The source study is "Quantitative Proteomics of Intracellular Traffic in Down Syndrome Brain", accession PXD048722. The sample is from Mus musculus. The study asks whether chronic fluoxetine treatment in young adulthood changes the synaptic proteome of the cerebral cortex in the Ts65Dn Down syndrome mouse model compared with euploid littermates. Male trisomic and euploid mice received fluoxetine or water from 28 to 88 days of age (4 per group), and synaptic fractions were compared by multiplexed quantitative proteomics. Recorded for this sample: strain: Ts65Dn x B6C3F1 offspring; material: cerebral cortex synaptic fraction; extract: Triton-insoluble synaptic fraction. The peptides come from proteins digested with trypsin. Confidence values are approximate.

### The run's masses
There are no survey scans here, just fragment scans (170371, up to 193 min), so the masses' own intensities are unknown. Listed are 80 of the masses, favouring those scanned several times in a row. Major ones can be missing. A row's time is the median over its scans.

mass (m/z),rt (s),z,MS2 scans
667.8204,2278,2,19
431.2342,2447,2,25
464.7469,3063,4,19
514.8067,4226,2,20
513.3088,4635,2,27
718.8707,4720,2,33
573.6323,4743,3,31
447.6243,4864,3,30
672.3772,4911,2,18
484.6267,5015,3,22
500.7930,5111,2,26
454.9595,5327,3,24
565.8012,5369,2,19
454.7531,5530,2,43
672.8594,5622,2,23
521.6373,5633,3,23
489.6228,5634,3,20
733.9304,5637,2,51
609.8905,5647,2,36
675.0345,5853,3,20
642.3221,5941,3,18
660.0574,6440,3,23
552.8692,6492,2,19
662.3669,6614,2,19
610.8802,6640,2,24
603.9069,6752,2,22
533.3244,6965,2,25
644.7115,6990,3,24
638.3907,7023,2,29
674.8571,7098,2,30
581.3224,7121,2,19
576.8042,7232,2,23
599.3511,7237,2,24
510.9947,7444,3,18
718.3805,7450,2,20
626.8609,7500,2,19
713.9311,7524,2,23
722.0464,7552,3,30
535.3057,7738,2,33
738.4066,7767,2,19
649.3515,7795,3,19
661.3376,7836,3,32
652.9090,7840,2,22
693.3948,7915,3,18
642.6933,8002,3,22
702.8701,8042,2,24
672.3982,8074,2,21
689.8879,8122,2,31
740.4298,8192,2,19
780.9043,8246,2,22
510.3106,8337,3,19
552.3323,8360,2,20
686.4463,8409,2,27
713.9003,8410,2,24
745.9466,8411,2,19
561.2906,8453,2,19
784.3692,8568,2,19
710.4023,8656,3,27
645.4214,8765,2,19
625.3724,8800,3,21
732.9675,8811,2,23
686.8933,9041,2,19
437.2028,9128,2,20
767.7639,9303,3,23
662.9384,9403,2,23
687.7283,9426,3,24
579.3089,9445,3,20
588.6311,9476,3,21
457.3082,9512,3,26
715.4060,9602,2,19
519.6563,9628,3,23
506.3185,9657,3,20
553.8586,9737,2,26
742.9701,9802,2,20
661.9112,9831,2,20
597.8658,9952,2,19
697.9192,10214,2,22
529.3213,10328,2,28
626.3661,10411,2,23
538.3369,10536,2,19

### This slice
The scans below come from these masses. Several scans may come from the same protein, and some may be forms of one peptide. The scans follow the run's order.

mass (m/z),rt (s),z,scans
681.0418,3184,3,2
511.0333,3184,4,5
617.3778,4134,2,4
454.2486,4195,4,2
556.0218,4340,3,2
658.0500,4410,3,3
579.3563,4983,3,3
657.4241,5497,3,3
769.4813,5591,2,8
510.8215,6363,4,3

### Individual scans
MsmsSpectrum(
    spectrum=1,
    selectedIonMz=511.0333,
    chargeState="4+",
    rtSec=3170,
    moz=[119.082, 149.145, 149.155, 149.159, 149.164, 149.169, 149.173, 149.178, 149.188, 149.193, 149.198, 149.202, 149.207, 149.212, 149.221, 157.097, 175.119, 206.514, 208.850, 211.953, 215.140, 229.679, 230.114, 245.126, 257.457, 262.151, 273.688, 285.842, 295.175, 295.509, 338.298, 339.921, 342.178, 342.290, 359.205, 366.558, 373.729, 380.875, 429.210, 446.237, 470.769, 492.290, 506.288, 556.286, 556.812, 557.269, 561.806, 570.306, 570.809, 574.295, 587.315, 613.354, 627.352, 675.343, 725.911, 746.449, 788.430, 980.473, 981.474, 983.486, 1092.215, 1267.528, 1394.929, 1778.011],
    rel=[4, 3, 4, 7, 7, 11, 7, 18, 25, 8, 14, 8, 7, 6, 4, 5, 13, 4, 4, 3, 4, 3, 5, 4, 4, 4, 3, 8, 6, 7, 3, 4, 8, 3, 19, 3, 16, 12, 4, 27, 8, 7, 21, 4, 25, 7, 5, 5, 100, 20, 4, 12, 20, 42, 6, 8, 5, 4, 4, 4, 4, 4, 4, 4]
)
Match: [TMTpro]-ARVDHGAEIITQSPSR, probability 0.99
Protein: Microtubule-associated protein 2 (Map2, P20357)
Identified fragments:
570.809,b8^2+
675.343,y6
446.237,y4
506.288,b7^2+
627.352,b9^2+
574.295,y5
359.205,y3
373.729,b4^2+
175.119,y1
380.875,b8^3+
470.769,b6^2+
342.178,y3-NH3
746.449,b4
557.269,y5-NH3
295.509,b5^3+ iso1
295.175,b5^3+
725.911,b11-NH3^2+
788.430,y7
561.806,b8-H2O^2+
230.114,internal TQ
556.286,y5-H2O
429.210,y4-NH3
262.151,y2
245.126,y2-NH3
215.140,internal IT

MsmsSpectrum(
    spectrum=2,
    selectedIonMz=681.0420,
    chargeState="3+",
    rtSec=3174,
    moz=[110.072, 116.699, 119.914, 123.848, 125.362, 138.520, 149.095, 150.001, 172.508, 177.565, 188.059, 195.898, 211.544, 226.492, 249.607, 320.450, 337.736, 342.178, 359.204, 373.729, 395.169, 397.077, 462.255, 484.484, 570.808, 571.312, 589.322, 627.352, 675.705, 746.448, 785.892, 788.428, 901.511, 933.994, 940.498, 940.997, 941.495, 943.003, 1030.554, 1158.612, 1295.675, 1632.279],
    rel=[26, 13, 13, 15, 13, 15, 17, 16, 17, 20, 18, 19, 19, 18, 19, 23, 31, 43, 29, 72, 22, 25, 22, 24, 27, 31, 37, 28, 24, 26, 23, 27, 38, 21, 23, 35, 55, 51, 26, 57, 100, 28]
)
Same neutral mass as scan 1, in a different charge state and at about the same time. Recurring here: scan 1's b4, b4^2+, b8^2+, b9^2+, y3 and y7.
Match: [TMTpro]-ARVDHGAEIITQSPSR, probability 0.90
Protein: Microtubule-associated protein 2 (Map2, P20357)
Identified fragments:
1295.675,y12
373.729,b4^2+
1158.612,y11
342.178,y3-NH3
901.511,y8
571.312,b8^2+ iso1
359.204,y3
627.352,b9^2+
788.428,y7
570.808,b8^2+
1030.554,y9
746.448,b4
110.072,imm(H)
462.255,b6-NH3^2+
395.169,internal HGAE

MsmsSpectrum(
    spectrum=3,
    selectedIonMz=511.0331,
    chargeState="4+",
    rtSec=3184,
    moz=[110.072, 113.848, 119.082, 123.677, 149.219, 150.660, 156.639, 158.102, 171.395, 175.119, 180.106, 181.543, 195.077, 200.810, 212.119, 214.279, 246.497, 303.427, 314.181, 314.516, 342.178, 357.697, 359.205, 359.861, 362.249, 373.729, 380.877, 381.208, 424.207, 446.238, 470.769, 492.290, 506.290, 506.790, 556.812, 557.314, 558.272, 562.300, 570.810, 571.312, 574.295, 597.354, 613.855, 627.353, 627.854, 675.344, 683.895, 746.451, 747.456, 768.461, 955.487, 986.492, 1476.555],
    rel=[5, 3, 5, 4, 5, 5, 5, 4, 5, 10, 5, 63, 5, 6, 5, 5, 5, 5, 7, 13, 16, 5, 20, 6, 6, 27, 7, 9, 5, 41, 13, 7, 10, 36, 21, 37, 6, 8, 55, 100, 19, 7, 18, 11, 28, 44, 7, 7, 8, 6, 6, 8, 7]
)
The same precursor as scan 1 and at about the same time. Recurring here: scan 1's b8^2+, b8^3+, b9^2+, y1, y3, y4, y5 and y6.
Match: [TMTpro]-ARVDHGAEIITQSPSR, probability 0.99
Protein: Microtubule-associated protein 2 (Map2, P20357)
Identified fragments:
570.810,b8^2+
675.344,y6
446.238,y4
373.729,b4^2+
359.205,y3
574.295,y5
342.178,y3-NH3
470.769,b6^2+
627.353,b9^2+
175.119,y1
506.290,b7^2+
381.208,b8^3+ iso1
562.300,b8-NH3^2+
746.451,b4
314.181,b6^3+
683.895,b10^2+
380.877,b8^3+
180.106,y3^2+
110.072,imm(H)

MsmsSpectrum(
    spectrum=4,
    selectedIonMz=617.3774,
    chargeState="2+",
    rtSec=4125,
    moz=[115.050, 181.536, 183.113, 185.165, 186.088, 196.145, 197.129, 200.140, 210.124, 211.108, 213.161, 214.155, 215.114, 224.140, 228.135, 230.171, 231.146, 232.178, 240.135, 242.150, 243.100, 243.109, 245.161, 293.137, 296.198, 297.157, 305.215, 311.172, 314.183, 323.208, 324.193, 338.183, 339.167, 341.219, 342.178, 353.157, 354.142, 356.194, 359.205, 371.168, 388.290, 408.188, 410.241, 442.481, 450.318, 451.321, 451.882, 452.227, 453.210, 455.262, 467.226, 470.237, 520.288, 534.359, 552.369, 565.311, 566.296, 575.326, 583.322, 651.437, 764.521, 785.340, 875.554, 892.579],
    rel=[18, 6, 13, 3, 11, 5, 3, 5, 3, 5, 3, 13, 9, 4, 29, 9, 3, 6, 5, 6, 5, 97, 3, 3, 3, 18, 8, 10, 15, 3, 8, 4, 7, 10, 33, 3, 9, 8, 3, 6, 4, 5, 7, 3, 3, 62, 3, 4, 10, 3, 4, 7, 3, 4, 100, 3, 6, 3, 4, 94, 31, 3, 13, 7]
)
Match: GGQVQIVTK[TMTpro], probability 0.99
Protein: Microtubule-associated protein 2 (Map2, P20357)
Identified fragments:
552.369,y2
243.109,b3
651.437,y3
451.321,y1
342.178,b4
764.521,y4
228.135,internal QV
115.050,b2
314.183,a4
875.554,y5-NH3
214.155,internal QI-CO
186.088,internal GQ
453.210,b5-NH3
341.219,internal VQI
215.114,a3
356.194,internal QVQ
305.215,cleaved tag
470.237,b5
892.579,y5
242.150,internal QI
566.296,b6-NH3
200.140,internal QV-CO
583.322,b6
534.359,y2-H2O
452.227,b5-H2O
565.311,b6-H2O
213.161,internal IV
185.165,internal IV-CO

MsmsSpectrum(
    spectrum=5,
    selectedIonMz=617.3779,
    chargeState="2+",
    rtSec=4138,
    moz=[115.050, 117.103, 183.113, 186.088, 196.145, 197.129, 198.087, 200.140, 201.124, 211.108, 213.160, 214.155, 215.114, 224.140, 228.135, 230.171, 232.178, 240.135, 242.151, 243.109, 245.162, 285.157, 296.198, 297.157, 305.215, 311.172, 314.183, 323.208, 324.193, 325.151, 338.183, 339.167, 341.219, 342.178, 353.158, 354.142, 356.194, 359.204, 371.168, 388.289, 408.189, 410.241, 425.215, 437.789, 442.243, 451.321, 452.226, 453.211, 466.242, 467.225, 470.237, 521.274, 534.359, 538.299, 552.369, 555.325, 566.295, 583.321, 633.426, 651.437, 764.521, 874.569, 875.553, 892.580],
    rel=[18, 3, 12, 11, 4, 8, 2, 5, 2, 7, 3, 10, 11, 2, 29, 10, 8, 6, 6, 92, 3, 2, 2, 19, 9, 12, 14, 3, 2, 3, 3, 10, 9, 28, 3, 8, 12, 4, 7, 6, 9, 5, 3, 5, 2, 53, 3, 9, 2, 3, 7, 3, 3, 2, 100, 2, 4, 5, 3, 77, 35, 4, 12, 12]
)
The same precursor as scan 4 and at about the same time. Recurring here: that scan's b4, b5, b6, y1, y2, y3, y4 and y5.
Match: GGQVQIVTK[TMTpro], probability 0.99
Protein: Microtubule-associated protein 2 (Map2, P20357)
Identified fragments:
552.369,y2
243.109,b3
651.437,y3
451.321,y1
764.521,y4
228.135,internal QV
342.178,b4
115.050,b2
314.183,a4
183.113,internal VT-H2O
892.580,y5
875.553,y5-NH3
356.194,internal QVQ
215.114,a3
186.088,internal GQ
214.155,internal QI-CO
453.211,b5-NH3
305.215,cleaved tag
341.219,internal VQI
470.237,b5
242.151,internal QI
437.789,y5-H2O^2+
583.321,b6
200.140,internal QV-CO
874.569,y5-H2O
566.295,b6-NH3
633.426,y3-H2O
452.226,b5-H2O
534.359,y2-H2O
325.151,b4-NH3
213.160,internal IV
442.243,a5
285.157,internal GQV
555.325,a6
201.124,internal VT

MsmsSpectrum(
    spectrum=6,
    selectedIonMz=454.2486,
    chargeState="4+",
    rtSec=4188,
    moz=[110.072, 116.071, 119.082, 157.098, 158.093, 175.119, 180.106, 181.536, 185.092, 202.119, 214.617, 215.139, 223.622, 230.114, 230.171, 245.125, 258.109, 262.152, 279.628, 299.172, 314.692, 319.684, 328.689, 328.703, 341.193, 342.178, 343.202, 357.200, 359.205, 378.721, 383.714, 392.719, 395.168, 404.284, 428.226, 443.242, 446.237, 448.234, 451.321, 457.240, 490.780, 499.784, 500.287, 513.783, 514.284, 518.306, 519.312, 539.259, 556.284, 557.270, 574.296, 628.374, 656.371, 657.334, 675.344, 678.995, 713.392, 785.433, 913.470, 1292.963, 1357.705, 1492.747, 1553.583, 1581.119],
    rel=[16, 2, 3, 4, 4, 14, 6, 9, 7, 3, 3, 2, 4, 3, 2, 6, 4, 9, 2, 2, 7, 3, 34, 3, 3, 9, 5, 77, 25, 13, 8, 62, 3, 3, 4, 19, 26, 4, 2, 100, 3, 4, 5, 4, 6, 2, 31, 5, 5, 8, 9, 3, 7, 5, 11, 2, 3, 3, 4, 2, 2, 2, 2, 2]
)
Relative to scan 3, the neutral mass is about 227.14 Da lighter. The peaks in common include scan 3's y1, y3, y3^2+, y4, y5 and y6. Moved by the same mass, divided by the ion's charge: that scan's b4 to 519.312 (b2 here), b6^2+ to 357.200 (b4^2+ here), b7^2+ to 392.719 (b5^2+ here), b8^2+ to 457.240 (b6^2+ here), b9^2+ to 513.783 (b7^2+ here).
Match: [TMTpro]-VDHGAEIITQSPSR, probability 0.99
Protein: Microtubule-associated protein 2 (Map2, P20357)
Identified fragments:
457.240,b6^2+
357.200,b4^2+
392.719,b5^2+
328.689,b3^2+
519.312,b2
446.237,y4
359.205,y3
110.072,imm(H)
175.119,y1
675.344,y6
574.296,y5
342.178,y3-NH3
262.152,y2
557.270,y5-NH3
383.714,b5-H2O^2+
185.092,internal SP
656.371,b3
245.125,y2-NH3
180.106,y3^2+
657.334,y6-H2O
556.284,y5-H2O
258.109,internal GAE
513.783,b7^2+
448.234,b6-H2O^2+
223.622,y4^2+
428.226,y4-H2O
158.093,y1-NH3
157.098,internal SP-CO
913.470,b6
395.168,internal HGAE
202.119,internal TQ-CO
713.392,b4
404.284,b1
214.617,y4-H2O^2+
319.684,b3-H2O^2+
230.114,internal TQ
341.193,y3-H2O
628.374,a3
215.139,internal IT

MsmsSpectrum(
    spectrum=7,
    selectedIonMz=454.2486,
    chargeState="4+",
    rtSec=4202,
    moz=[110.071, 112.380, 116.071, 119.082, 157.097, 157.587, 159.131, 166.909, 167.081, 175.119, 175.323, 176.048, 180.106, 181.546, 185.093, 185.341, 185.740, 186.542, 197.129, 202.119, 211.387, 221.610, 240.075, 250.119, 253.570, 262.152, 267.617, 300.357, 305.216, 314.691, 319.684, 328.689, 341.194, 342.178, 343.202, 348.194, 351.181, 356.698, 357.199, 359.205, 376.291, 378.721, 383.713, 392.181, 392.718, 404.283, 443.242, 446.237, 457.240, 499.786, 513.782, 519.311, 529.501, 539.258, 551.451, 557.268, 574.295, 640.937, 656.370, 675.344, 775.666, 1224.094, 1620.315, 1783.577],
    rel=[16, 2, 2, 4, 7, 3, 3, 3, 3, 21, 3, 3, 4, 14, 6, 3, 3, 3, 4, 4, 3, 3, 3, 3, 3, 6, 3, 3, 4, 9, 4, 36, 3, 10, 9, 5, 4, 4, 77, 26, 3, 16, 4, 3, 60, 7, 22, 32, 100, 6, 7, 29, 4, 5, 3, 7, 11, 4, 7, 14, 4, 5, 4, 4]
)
The same precursor as scan 6 and at about the same time. The peaks in common include that scan's b7^2+, y1, y2, y3, y3^2+, y4, y5 and y6.
Match: [TMTpro]-VDHGAEIITQSPSR, probability 0.99
Protein: Microtubule-associated protein 2 (Map2, P20357)
Identified fragments:
457.240,b6^2+
357.199,b4^2+
392.718,b5^2+
328.689,b3^2+
446.237,y4
519.311,b2
359.205,y3
175.119,y1
110.071,imm(H)
675.344,y6
574.295,y5
342.178,y3-NH3
656.370,b3
157.097,internal SP-CO
557.268,y5-NH3
404.283,b1
513.782,b7^2+
262.152,y2
185.093,internal SP
348.194,b4-H2O^2+
305.216,cleaved tag
180.106,y3^2+
383.713,b5-H2O^2+
319.684,b3-H2O^2+
341.194,y3-H2O
167.081,internal SP-H2O
376.291,a1

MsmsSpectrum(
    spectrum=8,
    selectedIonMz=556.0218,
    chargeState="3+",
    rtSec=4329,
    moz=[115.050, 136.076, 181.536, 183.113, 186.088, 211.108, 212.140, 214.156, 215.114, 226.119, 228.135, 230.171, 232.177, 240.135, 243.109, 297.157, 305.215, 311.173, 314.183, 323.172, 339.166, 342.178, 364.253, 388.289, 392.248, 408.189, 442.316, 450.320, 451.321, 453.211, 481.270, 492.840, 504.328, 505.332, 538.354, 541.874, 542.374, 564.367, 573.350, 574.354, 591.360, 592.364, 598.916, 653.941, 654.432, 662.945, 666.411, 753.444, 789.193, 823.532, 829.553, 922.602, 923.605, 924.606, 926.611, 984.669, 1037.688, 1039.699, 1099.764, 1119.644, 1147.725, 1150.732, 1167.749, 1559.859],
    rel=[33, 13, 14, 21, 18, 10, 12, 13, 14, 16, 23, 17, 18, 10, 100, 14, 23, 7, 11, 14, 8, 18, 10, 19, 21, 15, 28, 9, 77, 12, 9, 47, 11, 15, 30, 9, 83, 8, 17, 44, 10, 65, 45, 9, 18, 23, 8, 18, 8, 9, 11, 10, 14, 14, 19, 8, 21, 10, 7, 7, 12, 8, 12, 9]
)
Relative to scan 5, the neutral mass is about 432.30 Da heavier. Recurring here: scan 5's b2, b3, b4 and y1. Moved by the same mass: that scan's y2 to 984.669 (y3 here).
Match: GGQVQIVTK[TMTpro]K[TMTpro], probability 0.99
Protein: Microtubule-associated protein 2 (Map2, P20357)
Identified fragments:
243.109,b3
542.374,y4^2+
451.321,y1
492.840,y3^2+
598.916,y5^2+
115.050,b2
442.316,y2^2+
305.215,cleaved tag
228.135,internal QV
662.945,y6^2+
186.088,internal GQ
654.432,y6-NH3^2+
342.178,b4
215.114,a3
453.211,b5-NH3
314.183,a4
653.941,y6-H2O^2+
984.669,y3

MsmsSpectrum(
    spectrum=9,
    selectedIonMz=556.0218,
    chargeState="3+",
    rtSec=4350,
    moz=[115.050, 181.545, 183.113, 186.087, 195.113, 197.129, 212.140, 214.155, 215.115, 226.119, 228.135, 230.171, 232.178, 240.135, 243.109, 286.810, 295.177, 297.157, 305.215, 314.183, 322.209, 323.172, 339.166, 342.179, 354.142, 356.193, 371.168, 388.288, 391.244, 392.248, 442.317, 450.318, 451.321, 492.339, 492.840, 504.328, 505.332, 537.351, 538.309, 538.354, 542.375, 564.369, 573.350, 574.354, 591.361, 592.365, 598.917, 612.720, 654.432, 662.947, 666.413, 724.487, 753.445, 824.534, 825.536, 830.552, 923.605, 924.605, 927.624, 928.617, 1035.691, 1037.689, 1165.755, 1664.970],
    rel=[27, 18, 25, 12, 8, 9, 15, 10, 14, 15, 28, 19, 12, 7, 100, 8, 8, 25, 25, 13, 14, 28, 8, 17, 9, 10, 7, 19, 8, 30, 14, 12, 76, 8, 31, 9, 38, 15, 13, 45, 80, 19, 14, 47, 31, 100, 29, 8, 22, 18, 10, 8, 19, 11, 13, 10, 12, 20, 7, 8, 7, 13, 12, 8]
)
The same precursor as scan 8 and at about the same time. Shared peaks include scan 8's b3, b4, y1, y2^2+, y3^2+, y4^2+, y5^2+ and y6^2+.
Match: GGQVQIVTK[TMTpro]K[TMTpro], probability 0.99
Protein: Microtubule-associated protein 2 (Map2, P20357)
Identified fragments:
243.109,b3
542.375,y4^2+
451.321,y1
492.840,y3^2+
598.917,y5^2+
115.050,b2
305.215,cleaved tag
654.432,y6-NH3^2+
662.947,y6^2+
342.179,b4
442.317,y2^2+
215.115,a3
314.183,a4
356.193,internal QVQ

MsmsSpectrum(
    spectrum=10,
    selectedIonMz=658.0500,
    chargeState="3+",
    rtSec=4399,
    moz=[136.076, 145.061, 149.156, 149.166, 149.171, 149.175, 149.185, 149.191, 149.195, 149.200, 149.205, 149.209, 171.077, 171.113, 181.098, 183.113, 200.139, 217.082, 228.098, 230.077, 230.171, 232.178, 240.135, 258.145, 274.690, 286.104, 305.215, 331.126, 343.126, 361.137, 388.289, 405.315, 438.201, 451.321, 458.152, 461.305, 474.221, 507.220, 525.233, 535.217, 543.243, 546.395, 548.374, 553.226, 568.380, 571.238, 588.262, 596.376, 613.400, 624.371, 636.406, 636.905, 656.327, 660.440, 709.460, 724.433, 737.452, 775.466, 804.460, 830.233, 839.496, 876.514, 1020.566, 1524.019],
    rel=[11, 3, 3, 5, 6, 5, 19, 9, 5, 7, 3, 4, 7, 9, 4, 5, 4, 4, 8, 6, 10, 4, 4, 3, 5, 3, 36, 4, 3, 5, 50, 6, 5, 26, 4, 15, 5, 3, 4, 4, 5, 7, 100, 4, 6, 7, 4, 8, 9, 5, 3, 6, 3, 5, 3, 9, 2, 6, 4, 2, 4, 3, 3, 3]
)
Match: IGSTDNIK[TMTpro]YQPK[TMTpro], probability 0.99
Protein: Microtubule-associated protein 2 (Map2, P20357)
Identified fragments:
548.374,y2
305.215,cleaved tag
451.321,y1
136.076,imm(Y)
724.433,internal K[TMTpro]YQ
171.113,b2
571.238,b6-NH3
775.466,internal DNIK[TMTpro]
274.690,y2^2+
474.221,b5
660.440,internal NIK[TMTpro]
361.137,internal GSTD
588.262,b6
839.496,y4
240.135,b3-H2O
331.126,internal TDN
709.460,internal IK[TMTpro]Y
258.145,b3
636.406,y5^2+

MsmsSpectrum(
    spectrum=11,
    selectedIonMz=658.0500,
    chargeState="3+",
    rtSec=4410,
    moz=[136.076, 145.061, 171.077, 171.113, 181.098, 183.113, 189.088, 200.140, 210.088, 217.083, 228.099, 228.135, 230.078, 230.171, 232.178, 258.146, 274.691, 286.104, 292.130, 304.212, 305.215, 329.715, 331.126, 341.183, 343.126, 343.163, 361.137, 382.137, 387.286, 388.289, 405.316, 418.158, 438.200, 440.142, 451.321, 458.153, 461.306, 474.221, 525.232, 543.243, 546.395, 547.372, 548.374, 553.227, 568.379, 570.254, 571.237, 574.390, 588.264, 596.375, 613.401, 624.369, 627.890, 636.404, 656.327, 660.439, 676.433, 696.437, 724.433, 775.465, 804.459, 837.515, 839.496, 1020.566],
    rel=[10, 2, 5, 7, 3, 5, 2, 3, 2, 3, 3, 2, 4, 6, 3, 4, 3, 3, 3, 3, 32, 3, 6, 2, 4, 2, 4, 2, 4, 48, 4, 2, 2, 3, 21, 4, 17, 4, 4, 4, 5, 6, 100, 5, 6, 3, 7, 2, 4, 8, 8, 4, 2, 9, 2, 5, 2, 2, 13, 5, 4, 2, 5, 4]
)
The same precursor as scan 10 and at about the same time. Shared peaks include scan 10's b3, b5, b6, y1, y2, y2^2+, y4 and y5^2+.
Match: IGSTDNIK[TMTpro]YQPK[TMTpro], probability 0.99
Protein: Microtubule-associated protein 2 (Map2, P20357)
Identified fragments:
548.374,y2
305.215,cleaved tag
451.321,y1
724.433,internal K[TMTpro]YQ
136.076,imm(Y)
636.404,y5^2+
171.113,b2
571.237,b6-NH3
331.126,internal TDN
775.465,internal DNIK[TMTpro]
839.496,y4
660.439,internal NIK[TMTpro]
474.221,b5
588.264,b6
258.146,b3
361.137,internal GSTD
274.691,y2^2+
570.254,b6-H2O
837.515,internal IK[TMTpro]YQ
343.163,internal DNI
627.890,y5-NH3^2+
676.433,y3
341.183,b4-H2O
418.158,internal STDN

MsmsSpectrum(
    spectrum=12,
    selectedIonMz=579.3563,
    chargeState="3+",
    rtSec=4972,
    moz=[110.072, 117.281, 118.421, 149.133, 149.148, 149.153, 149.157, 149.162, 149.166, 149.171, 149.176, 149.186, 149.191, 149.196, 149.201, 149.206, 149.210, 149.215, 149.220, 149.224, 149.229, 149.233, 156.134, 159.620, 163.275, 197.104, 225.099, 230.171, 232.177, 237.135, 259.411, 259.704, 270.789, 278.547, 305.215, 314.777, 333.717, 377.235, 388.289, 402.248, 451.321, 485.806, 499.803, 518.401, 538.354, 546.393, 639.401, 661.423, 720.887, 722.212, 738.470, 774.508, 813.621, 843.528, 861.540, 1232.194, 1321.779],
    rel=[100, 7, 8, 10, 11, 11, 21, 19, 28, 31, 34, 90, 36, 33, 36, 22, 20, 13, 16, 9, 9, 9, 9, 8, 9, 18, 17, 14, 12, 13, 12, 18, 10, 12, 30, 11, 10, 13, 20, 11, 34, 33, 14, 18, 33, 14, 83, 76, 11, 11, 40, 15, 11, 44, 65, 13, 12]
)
Match: K[TMTpro]IDLSHVTSK[TMTpro], probability 0.95
Protein: Microtubule-associated protein 2 (Map2, P20357)
Identified fragments:
110.072,imm(H)
639.401,y3
661.423,b3
861.540,b5
843.528,b5-H2O
738.470,y4
451.321,y1
538.354,y2
305.215,cleaved tag
518.401,a2
774.508,b4
546.393,b2
499.803,b6^2+

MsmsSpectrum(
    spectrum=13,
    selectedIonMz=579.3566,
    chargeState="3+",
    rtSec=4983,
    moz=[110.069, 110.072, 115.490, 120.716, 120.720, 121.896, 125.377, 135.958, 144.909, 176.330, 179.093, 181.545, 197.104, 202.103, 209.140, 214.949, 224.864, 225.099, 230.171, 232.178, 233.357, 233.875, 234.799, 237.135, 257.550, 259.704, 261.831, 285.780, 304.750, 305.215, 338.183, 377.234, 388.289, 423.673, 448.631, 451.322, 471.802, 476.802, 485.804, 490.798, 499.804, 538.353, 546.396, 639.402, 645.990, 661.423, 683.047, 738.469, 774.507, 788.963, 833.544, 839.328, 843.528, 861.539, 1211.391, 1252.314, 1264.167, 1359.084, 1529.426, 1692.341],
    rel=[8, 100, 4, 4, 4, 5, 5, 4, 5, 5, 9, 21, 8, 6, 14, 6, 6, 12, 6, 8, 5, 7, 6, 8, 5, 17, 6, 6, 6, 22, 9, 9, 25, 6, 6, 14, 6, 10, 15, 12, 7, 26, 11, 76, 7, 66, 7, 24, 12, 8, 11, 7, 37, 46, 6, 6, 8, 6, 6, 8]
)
Same precursor as scan 12 and at about the same time. Shared peaks include scan 12's b3, b4, b5, b6^2+, y1, y2, y3 and y4.
Match: K[TMTpro]IDLSHVTSK[TMTpro], probability 0.90; [TMTpro]-KIDLSHVTSK[TMTpro], probability 0.10
Too few site-determining ions to place the modification firmly.
Protein: Microtubule-associated protein 2 (Map2, P20357)
Identified fragments (first sequence):
110.072,imm(H)
639.402,y3
661.423,b3
861.539,b5
843.528,b5-H2O
538.353,y2
738.469,y4
305.215,cleaved tag
451.322,y1
209.140,internal HV-CO
774.507,b4
490.798,b6-H2O^2+
225.099,internal SH
546.396,b2
833.544,a5
338.183,internal LSH
237.135,internal HV
197.104,internal SH-CO
499.804,b6^2+

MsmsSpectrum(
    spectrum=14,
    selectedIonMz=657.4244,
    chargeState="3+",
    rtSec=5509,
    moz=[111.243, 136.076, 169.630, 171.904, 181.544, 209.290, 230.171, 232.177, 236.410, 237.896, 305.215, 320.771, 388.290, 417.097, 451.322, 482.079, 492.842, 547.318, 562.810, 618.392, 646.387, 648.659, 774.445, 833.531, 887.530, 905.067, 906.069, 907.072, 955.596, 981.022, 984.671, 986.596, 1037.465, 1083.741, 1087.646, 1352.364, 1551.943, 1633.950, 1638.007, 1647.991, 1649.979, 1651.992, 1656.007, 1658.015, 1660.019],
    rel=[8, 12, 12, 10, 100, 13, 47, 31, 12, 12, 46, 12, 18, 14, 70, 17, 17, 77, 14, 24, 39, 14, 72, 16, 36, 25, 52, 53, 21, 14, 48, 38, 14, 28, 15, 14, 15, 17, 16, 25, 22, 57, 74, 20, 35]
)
Against scan 8, the neutral mass is about 304.21 Da heavier. The peaks in common include scan 8's y1, y3 and y3^2+. Shifted by that mass: that scan's b3 to 547.318, b4 to 646.387.
Match: [TMTpro]-GGQVQIVTK[TMTpro]K[TMTpro], probability 0.99
Protein: Microtubule-associated protein 2 (Map2, P20357)
Identified fragments:
547.318,b3
774.445,b5
451.322,y1
984.671,y3
305.215,cleaved tag
646.387,b4
986.596,b7
887.530,b6
1083.741,y4
618.392,a4
492.842,y3^2+
1087.646,b8

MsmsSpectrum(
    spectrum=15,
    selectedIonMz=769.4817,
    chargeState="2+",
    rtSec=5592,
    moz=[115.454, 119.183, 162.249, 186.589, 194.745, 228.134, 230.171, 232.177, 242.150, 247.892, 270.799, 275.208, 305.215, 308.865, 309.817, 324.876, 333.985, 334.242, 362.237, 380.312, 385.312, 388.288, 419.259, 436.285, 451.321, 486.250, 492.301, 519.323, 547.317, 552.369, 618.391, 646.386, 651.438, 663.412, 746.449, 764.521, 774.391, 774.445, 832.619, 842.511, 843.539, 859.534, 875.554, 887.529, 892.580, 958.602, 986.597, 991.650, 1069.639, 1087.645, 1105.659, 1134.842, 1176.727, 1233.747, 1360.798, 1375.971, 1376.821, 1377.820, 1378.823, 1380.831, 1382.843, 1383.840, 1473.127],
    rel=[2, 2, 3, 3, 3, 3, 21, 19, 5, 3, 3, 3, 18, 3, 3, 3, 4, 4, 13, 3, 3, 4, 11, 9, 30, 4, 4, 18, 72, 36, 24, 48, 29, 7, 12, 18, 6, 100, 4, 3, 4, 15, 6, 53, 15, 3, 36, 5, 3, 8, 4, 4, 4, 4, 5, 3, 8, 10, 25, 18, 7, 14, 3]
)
Relative to scan 5, the neutral mass is about 304.21 Da heavier. Recurring here: that scan's y1, y2, y3, y4 and y5. Moved by the same mass: that scan's b2 to 419.259, b3 to 547.317, b4 to 646.386, b5 to 774.445, b6 to 887.529.
Match: [TMTpro]-GGQVQIVTK[TMTpro], probability 0.99
Protein: Microtubule-associated protein 2 (Map2, P20357)
Identified fragments:
774.445,b5
547.317,b3
887.529,b6
646.386,b4
986.597,b7
552.369,y2
451.321,y1
651.438,y3
618.391,a4
519.323,a3
764.521,y4
305.215,cleaved tag
892.580,y5
859.534,a6
362.237,b1
746.449,a5
419.259,b2
1087.645,b8
875.554,y5-NH3
991.650,y6
242.150,internal QI
1176.727,y8
334.242,a1
1069.639,b8-H2O
958.602,a7
228.134,internal QV

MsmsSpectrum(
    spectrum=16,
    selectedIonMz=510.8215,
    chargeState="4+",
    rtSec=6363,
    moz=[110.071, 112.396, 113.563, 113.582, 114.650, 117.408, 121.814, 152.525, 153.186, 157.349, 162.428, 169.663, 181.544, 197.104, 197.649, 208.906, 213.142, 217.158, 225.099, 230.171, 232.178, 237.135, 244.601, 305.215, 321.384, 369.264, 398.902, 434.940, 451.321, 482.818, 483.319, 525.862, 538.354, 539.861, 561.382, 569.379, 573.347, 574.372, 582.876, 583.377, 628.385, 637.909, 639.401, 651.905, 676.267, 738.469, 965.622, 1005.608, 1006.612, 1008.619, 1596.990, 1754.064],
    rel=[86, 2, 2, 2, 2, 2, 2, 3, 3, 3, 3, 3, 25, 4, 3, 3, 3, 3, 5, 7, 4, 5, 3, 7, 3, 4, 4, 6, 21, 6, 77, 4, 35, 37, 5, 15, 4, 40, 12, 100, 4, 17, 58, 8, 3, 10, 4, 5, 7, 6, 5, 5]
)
Compared with scan 13, this peptide measures about 304.21 Da heavier. The peaks in common include scan 13's y1, y2, y3 and y4. Moved by the same mass, divided by the ion's charge: that scan's b3 to 965.622, b6^2+ to 651.905.
Match: [TMTpro]-K[TMTpro]IDLSHVTSK[TMTpro], probability 0.99
Protein: Microtubule-associated protein 2 (Map2, P20357)
Identified fragments:
583.377,b5^2+
110.071,imm(H)
483.319,b3^2+
639.401,y3
574.372,b5-H2O^2+
539.861,b4^2+
538.354,y2
451.321,y1
738.469,y4
651.905,b6^2+
305.215,cleaved tag
434.940,b6^3+
225.099,internal SH
237.135,internal HV
197.104,internal SH-CO
965.622,b3
369.264,b1^2+

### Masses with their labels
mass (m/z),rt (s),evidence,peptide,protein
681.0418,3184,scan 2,[TMTpro]-ARVDHGAEIITQSPSR,Map2
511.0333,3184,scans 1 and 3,[TMTpro]-ARVDHGAEIITQSPSR,Map2
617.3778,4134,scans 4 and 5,GGQVQIVTK[TMTpro],Map2
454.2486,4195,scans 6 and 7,[TMTpro]-VDHGAEIITQSPSR,Map2
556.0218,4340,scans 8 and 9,GGQVQIVTK[TMTpro]K[TMTpro],Map2
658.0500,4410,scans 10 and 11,IGSTDNIK[TMTpro]YQPK[TMTpro],Map2
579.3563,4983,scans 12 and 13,K[TMTpro]IDLSHVTSK[TMTpro],Map2
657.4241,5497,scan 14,[TMTpro]-GGQVQIVTK[TMTpro]K[TMTpro],Map2
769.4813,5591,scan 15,[TMTpro]-GGQVQIVTK[TMTpro],Map2
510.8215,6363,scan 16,[TMTpro]-K[TMTpro]IDLSHVTSK[TMTpro],Map2

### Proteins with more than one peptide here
- Scans 1, 2, 3, 4, 5, 6, 7, 8, 9, 10, 11, 12, 13, 14, 15 and 16: 6 peptides of Microtubule-associated protein 2 (Map2, P20357). These scans cover residues 1678-1708 and 1771-1786 of its 1828 residues.